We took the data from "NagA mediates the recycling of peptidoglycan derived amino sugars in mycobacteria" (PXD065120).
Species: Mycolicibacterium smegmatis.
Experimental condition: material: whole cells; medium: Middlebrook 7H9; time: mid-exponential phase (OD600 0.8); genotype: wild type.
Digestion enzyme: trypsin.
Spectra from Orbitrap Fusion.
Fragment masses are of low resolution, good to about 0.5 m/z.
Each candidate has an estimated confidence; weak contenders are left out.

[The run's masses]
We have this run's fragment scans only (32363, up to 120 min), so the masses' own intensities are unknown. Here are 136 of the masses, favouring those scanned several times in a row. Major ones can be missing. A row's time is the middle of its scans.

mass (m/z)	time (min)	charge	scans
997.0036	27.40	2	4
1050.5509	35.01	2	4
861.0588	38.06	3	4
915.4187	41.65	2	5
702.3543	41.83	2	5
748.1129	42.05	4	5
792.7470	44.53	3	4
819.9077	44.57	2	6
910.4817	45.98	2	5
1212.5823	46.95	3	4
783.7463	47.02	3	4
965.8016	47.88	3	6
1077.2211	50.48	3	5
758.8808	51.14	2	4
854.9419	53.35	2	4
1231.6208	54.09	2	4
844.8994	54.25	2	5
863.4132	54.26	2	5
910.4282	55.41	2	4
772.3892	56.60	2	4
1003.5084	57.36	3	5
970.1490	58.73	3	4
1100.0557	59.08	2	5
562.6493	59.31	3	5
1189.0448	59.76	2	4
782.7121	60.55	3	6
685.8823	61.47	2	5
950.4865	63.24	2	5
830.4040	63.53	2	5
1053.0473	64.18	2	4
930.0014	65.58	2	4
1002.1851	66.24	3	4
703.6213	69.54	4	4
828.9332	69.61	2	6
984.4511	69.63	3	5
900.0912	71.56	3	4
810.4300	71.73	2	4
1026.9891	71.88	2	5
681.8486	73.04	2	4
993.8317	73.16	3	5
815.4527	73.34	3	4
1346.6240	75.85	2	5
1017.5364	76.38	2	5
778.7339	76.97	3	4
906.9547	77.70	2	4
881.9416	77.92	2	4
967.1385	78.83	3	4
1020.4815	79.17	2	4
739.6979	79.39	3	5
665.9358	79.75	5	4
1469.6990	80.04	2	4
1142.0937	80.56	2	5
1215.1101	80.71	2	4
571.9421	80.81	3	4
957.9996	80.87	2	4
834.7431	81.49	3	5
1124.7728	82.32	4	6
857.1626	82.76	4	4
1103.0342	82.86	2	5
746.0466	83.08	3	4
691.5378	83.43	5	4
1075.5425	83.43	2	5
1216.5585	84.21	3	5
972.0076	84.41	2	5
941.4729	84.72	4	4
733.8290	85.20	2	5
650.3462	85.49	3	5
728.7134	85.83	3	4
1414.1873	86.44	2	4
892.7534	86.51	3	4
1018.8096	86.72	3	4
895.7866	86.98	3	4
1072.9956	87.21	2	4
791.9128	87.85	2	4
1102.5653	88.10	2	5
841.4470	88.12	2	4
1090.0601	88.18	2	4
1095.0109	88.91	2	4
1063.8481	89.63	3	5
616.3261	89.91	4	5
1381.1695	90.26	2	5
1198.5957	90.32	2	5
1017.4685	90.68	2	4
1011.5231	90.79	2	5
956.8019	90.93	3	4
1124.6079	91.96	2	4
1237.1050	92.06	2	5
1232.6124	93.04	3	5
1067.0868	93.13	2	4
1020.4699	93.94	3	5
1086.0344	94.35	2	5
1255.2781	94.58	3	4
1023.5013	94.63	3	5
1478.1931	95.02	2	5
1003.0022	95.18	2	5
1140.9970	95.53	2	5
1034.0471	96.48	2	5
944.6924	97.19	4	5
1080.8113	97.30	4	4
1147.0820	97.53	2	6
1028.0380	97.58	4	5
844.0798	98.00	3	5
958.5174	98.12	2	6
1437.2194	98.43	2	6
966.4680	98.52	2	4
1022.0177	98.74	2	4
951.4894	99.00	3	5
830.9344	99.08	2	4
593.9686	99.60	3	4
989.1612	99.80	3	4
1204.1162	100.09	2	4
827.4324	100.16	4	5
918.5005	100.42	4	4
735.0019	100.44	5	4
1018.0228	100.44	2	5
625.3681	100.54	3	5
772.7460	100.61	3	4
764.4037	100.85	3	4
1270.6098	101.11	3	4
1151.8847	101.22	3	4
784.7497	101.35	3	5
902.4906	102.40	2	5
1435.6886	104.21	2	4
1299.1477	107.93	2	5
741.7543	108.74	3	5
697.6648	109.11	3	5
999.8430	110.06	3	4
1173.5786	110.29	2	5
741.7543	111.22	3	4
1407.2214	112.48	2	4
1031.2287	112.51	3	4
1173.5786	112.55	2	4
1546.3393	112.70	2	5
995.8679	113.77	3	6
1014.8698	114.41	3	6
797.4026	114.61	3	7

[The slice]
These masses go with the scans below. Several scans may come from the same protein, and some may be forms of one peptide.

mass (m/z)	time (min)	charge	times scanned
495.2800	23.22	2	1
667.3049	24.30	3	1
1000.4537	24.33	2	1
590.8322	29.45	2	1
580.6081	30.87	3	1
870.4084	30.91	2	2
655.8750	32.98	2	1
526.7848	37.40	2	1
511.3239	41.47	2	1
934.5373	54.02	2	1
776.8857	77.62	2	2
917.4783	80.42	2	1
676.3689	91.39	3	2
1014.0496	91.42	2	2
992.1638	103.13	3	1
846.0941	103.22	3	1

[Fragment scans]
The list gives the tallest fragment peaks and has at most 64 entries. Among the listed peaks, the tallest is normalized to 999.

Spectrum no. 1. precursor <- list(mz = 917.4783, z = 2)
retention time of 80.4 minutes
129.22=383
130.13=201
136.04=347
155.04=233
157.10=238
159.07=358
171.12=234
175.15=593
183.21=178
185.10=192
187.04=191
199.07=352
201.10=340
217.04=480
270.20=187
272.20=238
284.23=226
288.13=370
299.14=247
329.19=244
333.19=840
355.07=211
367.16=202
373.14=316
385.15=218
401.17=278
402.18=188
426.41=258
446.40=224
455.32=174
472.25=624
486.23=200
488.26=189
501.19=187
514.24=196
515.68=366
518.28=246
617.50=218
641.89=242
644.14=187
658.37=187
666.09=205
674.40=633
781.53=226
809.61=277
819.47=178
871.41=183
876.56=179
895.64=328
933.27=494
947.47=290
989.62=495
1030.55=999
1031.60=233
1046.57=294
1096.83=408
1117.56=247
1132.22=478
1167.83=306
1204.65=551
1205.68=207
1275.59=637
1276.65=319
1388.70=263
Fragment assignments:
1030.55: y10
333.19: b3
1275.59: y13
472.25: y4
175.15: y1
1204.65: y12
515.68: y10++
1276.65: y13 iso1
1388.70: y14
1117.56: y11
157.10: y1-H2O
1031.60: y10 iso1
446.40: b4
1205.68: y12 iso1
187.04: b2-H2O
658.37: y6
876.56: y8
455.32: y4-NH3
Potential peptides:
  FGQIIASSPGAFGEPLSR 0.99

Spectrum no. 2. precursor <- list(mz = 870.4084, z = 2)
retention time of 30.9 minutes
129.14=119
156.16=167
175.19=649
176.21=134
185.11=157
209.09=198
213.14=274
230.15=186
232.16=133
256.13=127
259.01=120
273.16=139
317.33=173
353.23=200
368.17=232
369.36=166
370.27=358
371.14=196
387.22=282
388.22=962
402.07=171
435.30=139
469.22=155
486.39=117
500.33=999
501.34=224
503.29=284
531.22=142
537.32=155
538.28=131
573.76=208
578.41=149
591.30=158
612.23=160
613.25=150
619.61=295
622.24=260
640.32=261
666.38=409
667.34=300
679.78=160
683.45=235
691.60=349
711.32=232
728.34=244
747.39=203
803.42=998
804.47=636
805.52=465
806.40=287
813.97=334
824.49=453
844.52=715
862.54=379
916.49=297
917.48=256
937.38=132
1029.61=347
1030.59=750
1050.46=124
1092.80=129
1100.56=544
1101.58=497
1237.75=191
Fragment assignments:
803.42: y6
388.22: y3
175.19: y1
804.47: y6 iso1
1100.56: y9
824.49: b8
666.38: y5
370.27: y3-H2O
691.60: y12++
1029.61: y8
916.49: y7
619.61: y10++ or b11++
503.29: y4 or b5
213.14: b2-NH3
640.32: b6
622.24: b6-H2O
711.32: b7
1237.75: y10
230.15: b2
612.23: a6
937.38: b9
Potential peptides:
  DNEGSHALIHYDNVR 0.99

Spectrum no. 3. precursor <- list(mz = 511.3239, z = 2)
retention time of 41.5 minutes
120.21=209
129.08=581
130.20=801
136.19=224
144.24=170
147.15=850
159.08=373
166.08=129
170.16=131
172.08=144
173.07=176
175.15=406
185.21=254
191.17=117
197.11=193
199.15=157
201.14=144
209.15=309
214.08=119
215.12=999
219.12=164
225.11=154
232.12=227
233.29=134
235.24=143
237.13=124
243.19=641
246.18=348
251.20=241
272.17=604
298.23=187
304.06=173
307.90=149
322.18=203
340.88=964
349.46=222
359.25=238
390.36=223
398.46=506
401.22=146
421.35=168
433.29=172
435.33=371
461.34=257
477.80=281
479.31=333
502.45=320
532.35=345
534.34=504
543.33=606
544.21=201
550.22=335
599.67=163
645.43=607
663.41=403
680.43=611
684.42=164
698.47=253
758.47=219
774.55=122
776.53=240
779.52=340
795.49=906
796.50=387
Fragment assignments:
215.12: a2
340.88: y6++
147.15: y1
243.19: b2
680.43: y6
543.33: y5
272.17: y5++
129.08: y1-H2O
663.41: b6
246.18: y2
532.35: b5-H2O
779.52: y7
550.22: b5
479.31: b4
502.45: prec-H2O++
461.34: b4-H2O
776.53: b7
359.25: y3
390.36: y7++
758.47: b7-H2O
544.21: y5 iso1
225.11: b2-H2O
Potential peptides:
  ELVHALLVK 0.99

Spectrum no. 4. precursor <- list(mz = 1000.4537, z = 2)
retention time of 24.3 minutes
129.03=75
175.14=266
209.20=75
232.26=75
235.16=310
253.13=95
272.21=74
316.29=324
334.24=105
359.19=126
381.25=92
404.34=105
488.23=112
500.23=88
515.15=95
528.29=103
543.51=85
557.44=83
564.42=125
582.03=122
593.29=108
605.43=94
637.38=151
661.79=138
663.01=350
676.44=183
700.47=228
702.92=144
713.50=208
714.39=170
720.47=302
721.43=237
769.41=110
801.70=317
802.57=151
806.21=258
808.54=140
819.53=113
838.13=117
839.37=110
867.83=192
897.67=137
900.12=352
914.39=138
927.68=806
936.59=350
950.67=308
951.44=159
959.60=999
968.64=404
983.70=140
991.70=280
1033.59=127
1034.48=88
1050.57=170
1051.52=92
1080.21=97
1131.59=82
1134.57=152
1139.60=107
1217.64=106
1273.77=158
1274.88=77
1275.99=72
Fragment assignments:
316.29: b3-H2O
235.16: b2
991.70: prec-H2O++
175.14: y1
1050.57: b9-H2O
1134.57: y10
914.39: y8-H2O
1033.59: y9
359.19: y3
564.42: b5-H2O
488.23: y4
334.24: b3
1051.52: b9-H2O iso1
1034.48: y9 iso1
272.21: y2
Potential peptides:
  HPVTM[+15.9949]HM[+15.9949]TTFAPEESPR 0.99

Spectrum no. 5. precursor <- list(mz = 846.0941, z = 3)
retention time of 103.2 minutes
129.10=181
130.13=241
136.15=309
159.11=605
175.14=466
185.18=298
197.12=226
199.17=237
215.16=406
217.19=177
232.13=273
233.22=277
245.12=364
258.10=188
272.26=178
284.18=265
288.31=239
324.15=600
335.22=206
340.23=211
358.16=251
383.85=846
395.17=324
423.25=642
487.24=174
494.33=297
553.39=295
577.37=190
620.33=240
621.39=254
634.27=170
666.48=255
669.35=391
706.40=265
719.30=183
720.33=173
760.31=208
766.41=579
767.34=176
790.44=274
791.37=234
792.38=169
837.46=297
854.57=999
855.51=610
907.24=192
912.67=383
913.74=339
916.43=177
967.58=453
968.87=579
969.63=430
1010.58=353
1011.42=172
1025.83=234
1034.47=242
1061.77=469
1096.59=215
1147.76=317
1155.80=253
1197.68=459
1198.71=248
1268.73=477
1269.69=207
Fragment assignments:
383.85: y8++
968.87: y18++
766.41: y8
175.14: y1
215.16: a2
669.35: y7
912.67: y17++
1010.58: y10
1147.76: y21++
358.16: b3
1025.83: y19++
340.23: b3-H2O
335.22: y7++
272.26: y2
767.34: y8 iso1
487.24: b4
1011.42: y10 iso1
Potential peptides:
  ELDELLDQLDRDAPFPPAATGPR 0.99

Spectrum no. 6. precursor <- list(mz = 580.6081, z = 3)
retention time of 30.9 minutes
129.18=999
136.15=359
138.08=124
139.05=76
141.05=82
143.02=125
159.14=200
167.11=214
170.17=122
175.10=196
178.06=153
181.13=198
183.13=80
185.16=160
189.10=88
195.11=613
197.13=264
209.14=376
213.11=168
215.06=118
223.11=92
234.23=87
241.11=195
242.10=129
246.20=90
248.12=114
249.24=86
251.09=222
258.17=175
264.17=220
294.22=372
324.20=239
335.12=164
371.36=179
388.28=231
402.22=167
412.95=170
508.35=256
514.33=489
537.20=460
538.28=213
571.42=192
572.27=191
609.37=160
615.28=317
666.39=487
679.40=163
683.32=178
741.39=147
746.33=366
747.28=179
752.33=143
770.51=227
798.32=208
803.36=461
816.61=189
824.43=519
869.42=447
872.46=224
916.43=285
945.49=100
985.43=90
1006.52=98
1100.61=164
Same neutral mass as scan 2, at another charge and at about the same time. Recurring here: that scan's b8, y1, y3, y5, y6, y7 and y9.
Fragment assignments:
195.11: y3++
824.43: b8
666.39: y5
803.36: y6
136.15: imm. Y
916.43: y7
388.28: y3
175.10: y1
412.95: b8++
213.11: b2-NH3
402.22: y6++
1100.61: y9
Potential peptides:
  DNEGSHALIHYDNVR 0.99

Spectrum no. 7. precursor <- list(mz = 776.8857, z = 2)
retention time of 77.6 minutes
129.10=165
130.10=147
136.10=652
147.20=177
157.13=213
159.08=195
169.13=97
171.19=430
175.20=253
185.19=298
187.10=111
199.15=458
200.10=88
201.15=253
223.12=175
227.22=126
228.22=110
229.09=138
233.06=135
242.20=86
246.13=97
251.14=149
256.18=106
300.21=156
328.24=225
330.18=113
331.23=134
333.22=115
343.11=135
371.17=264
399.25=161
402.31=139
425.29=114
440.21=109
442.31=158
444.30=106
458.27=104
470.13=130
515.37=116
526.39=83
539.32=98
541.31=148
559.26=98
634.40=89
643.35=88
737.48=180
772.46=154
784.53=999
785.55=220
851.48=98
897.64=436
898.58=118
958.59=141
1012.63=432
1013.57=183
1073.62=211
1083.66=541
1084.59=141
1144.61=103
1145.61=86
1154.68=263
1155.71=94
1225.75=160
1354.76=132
Fragment assignments:
1073.62: y9
159.08: imm. W
147.20: y1
223.12: a2
129.10: y1-H2O
772.46: y7
251.14: b2
958.59: y8
402.31: y4
233.06: b2-H2O
331.23: y3
515.37: y5
1144.61: y10
643.35: y6
242.20: y2-H2O
1145.61: y10 iso1
Potential peptides:
  YSGTADWEQIAALK 0.99

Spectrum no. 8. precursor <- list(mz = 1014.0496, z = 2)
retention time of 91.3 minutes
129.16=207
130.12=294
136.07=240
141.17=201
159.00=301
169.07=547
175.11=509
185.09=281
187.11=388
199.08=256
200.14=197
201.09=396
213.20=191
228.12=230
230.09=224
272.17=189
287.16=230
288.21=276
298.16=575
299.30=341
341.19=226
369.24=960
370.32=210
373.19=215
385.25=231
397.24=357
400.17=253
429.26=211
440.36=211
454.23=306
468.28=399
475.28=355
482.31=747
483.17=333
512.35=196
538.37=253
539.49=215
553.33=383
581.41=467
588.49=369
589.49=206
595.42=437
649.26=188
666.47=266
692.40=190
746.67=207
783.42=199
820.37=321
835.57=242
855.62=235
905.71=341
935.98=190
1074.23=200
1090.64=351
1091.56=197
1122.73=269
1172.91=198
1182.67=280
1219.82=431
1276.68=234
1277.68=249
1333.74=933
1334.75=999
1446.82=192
Fragment assignments:
369.24: a4
1333.74: y13
169.07: a2
175.11: y1
581.41: b6
1219.82: y11
468.28: b5
553.33: a6
588.49: y5
397.24: b4
475.28: y4
1090.64: y10
905.71: y8
1122.73: b12
666.47: a7
1276.68: y12
440.36: a5
1091.56: y10 iso1
1446.82: y14
Potential peptides:
  VPAEALLGGEGQAFVIAQTR 0.99

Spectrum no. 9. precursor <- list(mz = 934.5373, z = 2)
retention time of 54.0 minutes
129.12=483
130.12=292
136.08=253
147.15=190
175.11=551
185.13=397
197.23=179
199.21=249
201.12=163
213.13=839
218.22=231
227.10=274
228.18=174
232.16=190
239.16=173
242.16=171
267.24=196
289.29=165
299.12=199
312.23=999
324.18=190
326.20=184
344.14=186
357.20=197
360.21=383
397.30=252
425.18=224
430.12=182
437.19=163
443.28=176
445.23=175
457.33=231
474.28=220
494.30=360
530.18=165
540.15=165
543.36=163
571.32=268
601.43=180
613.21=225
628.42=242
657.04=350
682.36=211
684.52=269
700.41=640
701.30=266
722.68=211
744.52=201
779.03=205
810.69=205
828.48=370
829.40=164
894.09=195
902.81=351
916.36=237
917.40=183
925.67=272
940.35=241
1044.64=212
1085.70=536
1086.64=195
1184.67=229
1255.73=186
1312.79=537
Fragment assignments:
312.23: b3
213.13: b2
700.41: y7
1312.79: y14
1085.70: y11
129.12: y1-H2O
185.13: a2
828.48: y8
657.04: y14++
925.67: prec-H2O++
684.52: b7
701.30: y7 iso1
397.30: a4
628.42: y13++
457.33: y5-NH3
218.22: y2
1184.67: y12
474.28: y5
682.36: y7-H2O
722.68: y15++
779.03: y16++
1086.64: y11 iso1
147.15: y1
1255.73: y13
289.29: y3
829.40: y8 iso1
543.36: y11++
201.12: y2-NH3
Potential peptides:
  IVVLMGAVGTVKPEGQAAK 0.99

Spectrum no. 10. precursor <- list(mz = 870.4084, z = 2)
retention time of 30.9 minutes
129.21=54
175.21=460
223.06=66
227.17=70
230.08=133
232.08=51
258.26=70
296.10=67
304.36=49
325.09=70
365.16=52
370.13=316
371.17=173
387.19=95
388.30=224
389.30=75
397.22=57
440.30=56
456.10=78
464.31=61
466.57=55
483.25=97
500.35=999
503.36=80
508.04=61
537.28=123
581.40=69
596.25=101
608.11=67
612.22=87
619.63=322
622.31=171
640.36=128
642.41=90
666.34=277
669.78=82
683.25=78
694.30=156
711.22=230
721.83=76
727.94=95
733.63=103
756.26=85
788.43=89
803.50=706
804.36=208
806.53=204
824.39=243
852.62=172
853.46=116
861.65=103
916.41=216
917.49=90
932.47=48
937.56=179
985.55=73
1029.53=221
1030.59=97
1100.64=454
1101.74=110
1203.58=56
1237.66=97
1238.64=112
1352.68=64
The same precursor as scan 2 and at about the same time. Recurring here: scan 2's b9, y1, y3, y5, y6, y7, y8 and y9.
Fragment assignments:
803.50: y6
175.21: y1
1100.64: y9
619.63: y10++ or b11++
370.13: y3-H2O
666.34: y5
824.39: b8
711.22: b7
388.30: y3
1029.53: y8
916.41: y7
804.36: y6 iso1
806.53: b8-H2O
937.56: b9
622.31: b6-H2O
694.30: b7-NH3
230.08: b2
640.36: b6
1101.74: y9 iso1
861.65: prec-H2O++
1030.59: y8 iso1
1237.66: y10 or b11
917.49: y7 iso1
612.22: a6
756.26: y13++
503.36: y4 or b5
683.25: a7
389.30: y3 iso1
1352.68: b12
Potential peptides:
  DNEGSHALIHYDNVR 0.99

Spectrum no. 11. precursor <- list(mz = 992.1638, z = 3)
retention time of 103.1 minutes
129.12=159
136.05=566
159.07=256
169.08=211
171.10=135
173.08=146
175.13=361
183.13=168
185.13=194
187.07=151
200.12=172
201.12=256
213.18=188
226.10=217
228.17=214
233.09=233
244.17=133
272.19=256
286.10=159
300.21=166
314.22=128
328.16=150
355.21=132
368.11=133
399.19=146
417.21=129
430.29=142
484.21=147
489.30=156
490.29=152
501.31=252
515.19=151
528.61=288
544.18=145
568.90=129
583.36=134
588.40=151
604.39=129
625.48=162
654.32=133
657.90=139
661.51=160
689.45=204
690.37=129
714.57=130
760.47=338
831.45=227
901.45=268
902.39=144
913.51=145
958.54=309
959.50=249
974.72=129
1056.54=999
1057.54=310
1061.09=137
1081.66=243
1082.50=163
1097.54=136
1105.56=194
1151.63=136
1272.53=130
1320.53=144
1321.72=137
Fragment assignments:
136.05: imm. Y
175.13: y1
958.54: y9
901.45: y8
1081.66: b9
689.45: y6 or b6
185.13: a2
1105.56: y10
213.18: b2
1082.50: b9 iso1
625.48: b11++
489.30: y4
588.40: y5
484.21: b8++
902.39: y8 iso1
314.22: a3
Potential peptides:
  VLELHPMFNPAAYVSAEFGPDTVSVQR 0.90

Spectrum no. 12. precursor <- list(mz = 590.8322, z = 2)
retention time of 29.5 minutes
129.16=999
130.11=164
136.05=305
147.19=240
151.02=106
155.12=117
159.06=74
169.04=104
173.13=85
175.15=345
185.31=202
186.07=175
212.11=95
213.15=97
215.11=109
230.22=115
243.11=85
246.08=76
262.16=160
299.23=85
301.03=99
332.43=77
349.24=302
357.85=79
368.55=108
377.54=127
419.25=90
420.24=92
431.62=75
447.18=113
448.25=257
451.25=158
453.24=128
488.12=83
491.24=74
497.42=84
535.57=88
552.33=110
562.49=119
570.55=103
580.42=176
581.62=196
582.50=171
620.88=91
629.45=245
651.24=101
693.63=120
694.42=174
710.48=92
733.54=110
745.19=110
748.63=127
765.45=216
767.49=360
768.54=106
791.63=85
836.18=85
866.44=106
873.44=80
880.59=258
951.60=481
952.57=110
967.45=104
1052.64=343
Fragment assignments:
129.16: y1-H2O
951.60: y9
767.49: y7
1052.64: y10
136.05: imm. Y
349.24: y3
880.59: y8
448.25: y4
147.19: y1
262.16: y2
230.22: b2
952.57: y9 iso1
733.54: b7
768.54: y7 iso1
213.15: b2-NH3
212.11: b2-H2O
710.48: y6
Potential peptides:
  KTAIGYVVSDK 0.99

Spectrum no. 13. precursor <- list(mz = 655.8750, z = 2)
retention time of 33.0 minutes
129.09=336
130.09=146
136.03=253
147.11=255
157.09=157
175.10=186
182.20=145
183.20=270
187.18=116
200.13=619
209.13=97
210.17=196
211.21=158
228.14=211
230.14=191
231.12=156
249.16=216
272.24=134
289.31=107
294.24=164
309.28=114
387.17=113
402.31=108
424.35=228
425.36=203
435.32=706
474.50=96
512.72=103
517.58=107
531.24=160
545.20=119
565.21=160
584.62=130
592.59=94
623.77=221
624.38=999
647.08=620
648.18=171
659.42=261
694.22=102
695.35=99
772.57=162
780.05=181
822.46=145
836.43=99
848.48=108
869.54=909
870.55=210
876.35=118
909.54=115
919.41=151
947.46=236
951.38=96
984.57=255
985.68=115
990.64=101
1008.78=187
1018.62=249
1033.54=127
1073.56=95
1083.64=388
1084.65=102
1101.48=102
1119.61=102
Fragment assignments:
624.38: a6
869.54: y7
435.32: y7++
647.08: prec-H2O++
200.13: a2
1083.64: y9
659.42: y5
984.57: y8
228.14: b2
870.55: y7 iso1
210.17: b2-H2O
175.10: y1
772.57: y6
531.24: y4
157.09: y1-H2O
909.54: b8
985.68: y8 iso1
309.28: b3-H2O
402.31: y3
1084.65: y9 iso1
1119.61: b10-NH3
Potential peptides:
  QVVDPLKEQVR 0.99

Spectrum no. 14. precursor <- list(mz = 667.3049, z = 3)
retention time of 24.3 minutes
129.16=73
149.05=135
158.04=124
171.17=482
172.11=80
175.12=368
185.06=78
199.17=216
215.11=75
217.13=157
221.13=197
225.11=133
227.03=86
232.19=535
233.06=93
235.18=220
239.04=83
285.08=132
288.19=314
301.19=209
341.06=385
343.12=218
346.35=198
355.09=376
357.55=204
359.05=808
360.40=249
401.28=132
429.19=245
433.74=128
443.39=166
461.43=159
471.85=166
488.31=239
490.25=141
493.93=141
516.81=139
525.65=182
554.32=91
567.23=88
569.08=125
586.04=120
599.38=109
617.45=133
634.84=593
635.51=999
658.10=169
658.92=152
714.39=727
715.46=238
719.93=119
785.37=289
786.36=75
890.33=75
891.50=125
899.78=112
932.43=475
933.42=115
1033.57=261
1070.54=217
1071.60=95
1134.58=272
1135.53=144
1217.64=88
Same neutral mass as scan 4, in a different charge state and at about the same time. Recurring here: that scan's b2, y1, y3, y4, y9 and y10.
Fragment assignments:
359.05: y3
714.39: y6
634.84: b11-H2O++
932.43: y8
175.12: y1
785.37: y7
1134.58: y10
1033.57: y9
360.40: b6++
488.31: y4
715.46: y6 iso1
235.18: b2
217.13: b2-H2O
1135.53: y10 iso1
617.45: y5
433.74: b7++
933.42: y8 iso1
599.38: b10-H2O++ or y5-H2O
554.32: a5
786.36: y7 iso1
Potential peptides:
  HPVTM[+15.9949]HM[+15.9949]TTFAPEESPR 0.99

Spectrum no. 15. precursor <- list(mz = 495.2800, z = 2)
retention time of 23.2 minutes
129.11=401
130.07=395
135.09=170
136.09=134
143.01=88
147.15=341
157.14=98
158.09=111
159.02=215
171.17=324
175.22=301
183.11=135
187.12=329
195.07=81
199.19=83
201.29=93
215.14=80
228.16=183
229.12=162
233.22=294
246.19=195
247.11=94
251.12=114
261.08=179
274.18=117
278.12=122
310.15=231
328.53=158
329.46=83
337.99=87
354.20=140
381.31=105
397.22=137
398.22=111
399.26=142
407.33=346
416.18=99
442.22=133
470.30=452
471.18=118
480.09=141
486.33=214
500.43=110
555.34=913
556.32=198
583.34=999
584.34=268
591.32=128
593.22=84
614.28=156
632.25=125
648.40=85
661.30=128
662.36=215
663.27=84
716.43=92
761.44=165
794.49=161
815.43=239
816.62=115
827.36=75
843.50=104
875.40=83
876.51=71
Fragment assignments:
583.34: b7
470.30: b6
129.11: a1
407.33: y3
147.15: y1
584.34: b7 iso1
815.43: a9 or y9-H2O
310.15: b4-H2O or y2
662.36: y6
486.33: prec-H2O++
399.26: b5
136.09: imm. Y
591.32: y5
471.18: b6 iso1
381.31: b5-H2O
843.50: b9
663.27: y6 iso1
Potential peptides:
  RGGGAALPYK 0.99

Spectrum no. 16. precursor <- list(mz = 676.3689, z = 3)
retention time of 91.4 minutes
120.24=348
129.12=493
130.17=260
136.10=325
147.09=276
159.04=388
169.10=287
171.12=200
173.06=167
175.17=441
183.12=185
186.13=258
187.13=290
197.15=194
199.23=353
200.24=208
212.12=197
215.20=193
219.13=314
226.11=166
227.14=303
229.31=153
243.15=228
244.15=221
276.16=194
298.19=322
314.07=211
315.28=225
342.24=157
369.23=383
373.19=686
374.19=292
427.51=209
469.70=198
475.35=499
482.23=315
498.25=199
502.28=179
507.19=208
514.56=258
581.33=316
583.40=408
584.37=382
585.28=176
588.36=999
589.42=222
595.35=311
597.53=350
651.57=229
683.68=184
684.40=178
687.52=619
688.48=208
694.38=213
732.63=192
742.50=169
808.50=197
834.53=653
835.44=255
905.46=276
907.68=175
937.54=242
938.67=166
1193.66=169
The same neutral mass as scan 8, at another charge and at about the same time. The peaks in common include that scan's b6, y1, y4, y5 and y8.
Fragment assignments:
588.36: y5
834.53: y7
687.52: y6
475.35: y4
175.17: y1
597.53: b13++
120.24: imm. F
581.33: b6
169.10: a2
905.46: y8
835.44: y7 iso1
937.54: b10
589.42: y5 iso1
694.38: b7
688.48: y6 iso1
808.50: b9
197.15: b2
276.16: y2
1193.66: b13
938.67: b10 iso1
Potential peptides:
  VPAEALLGGEGQAFVIAQTR 0.99

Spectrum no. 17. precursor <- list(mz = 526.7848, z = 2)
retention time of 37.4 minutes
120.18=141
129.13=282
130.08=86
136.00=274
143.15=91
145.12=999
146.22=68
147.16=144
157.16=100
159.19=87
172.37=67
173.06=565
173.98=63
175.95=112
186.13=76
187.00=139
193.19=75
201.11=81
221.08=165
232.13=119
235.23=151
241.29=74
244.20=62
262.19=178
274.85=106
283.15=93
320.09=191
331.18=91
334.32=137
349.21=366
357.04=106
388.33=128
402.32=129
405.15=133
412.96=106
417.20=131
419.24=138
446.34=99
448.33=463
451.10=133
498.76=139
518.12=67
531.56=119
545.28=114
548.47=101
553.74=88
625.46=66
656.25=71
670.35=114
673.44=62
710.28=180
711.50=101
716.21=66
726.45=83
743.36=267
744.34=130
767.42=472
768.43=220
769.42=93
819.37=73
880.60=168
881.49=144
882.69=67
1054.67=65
Compared with scan 12, this peptide measures about 128.09 Da lighter. Shared peaks include that scan's y1, y2, y3, y4, y6, y7 and y8.
Fragment assignments:
145.12: a2
173.06: b2
767.42: y7
448.33: y4
349.21: y3
129.13: y1-H2O
136.00: imm. Y
768.43: y7 iso1
710.28: y6
262.19: y2
880.60: y8
147.16: y1
331.18: y3-H2O
244.20: y2-H2O
Potential peptides:
  TAIGYVVSDK 0.99

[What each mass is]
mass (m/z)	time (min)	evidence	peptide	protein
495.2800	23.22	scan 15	RGGGAALPYK	tRNA-dihydrouridine synthase (A0R4B5)
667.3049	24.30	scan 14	HPVTM[+15.9949]HM[+15.9949]TTFAPEESPR	tRNA-dihydrouridine synthase (A0R4B5)
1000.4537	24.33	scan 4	HPVTM[+15.9949]HM[+15.9949]TTFAPEESPR	tRNA-dihydrouridine synthase (A0R4B5)
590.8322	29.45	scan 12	KTAIGYVVSDK	rpsQ
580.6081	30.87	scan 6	DNEGSHALIHYDNVR	Acyl-CoA dehydrogenase (A0R1P4)
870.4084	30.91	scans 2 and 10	DNEGSHALIHYDNVR	Acyl-CoA dehydrogenase (A0R1P4)
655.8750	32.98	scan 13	QVVDPLKEQVR	Acyl-CoA dehydrogenase (A0R1P4)
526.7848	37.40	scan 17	TAIGYVVSDK	rpsQ
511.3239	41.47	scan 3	ELVHALLVK	Bbc-1 (I7FFZ0)
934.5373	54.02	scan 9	IVVLMGAVGTVKPEGQAAK	Bbc-1 (I7FFZ0)
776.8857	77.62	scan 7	YSGTADWEQIAALK	tRNA-dihydrouridine synthase (A0R4B5)
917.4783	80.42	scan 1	FGQIIASSPGAFGEPLSR	Bbc-1 (I7FFZ0)
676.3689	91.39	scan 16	VPAEALLGGEGQAFVIAQTR	Acyl-CoA dehydrogenase (A0R1P4)
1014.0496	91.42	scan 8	VPAEALLGGEGQAFVIAQTR	Acyl-CoA dehydrogenase (A0R1P4)
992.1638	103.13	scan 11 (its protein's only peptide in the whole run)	VLELHPMFNPAAYVSAEFGPDTVSVQR	Uncharacterized protein (A0R4J4) (rests on one peptide)
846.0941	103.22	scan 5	ELDELLDQLDRDAPFPPAATGPR	tRNA-dihydrouridine synthase (A0R4B5)

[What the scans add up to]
- Scans 1, 3 and 9: 3 peptides of Bbc-1 (MSMEI_1315, I7FFZ0). These scans cover residues 74-91, 326-334 and 343-361 of its 473 residues.
- Scans 2, 6, 8, 10, 13 and 16: 3 peptides of Acyl-CoA dehydrogenase (MSMEG_4826, A0R1P4). These scans cover residues 47-57 and 219-253 of its 433 residues.
- Scans 4, 5, 7, 14 and 15: 4 peptides of tRNA-dihydrouridine synthase (MSMEG_5774, A0R4B5). These scans cover residues 70-86, 128-137, 200-213 and 332-354 of its 389 residues.
- Scans 12 and 17: 2 peptides of Small ribosomal subunit protein uS17 (rpsQ, A0QSE0). These scans cover residues 21-31 of its 98 residues.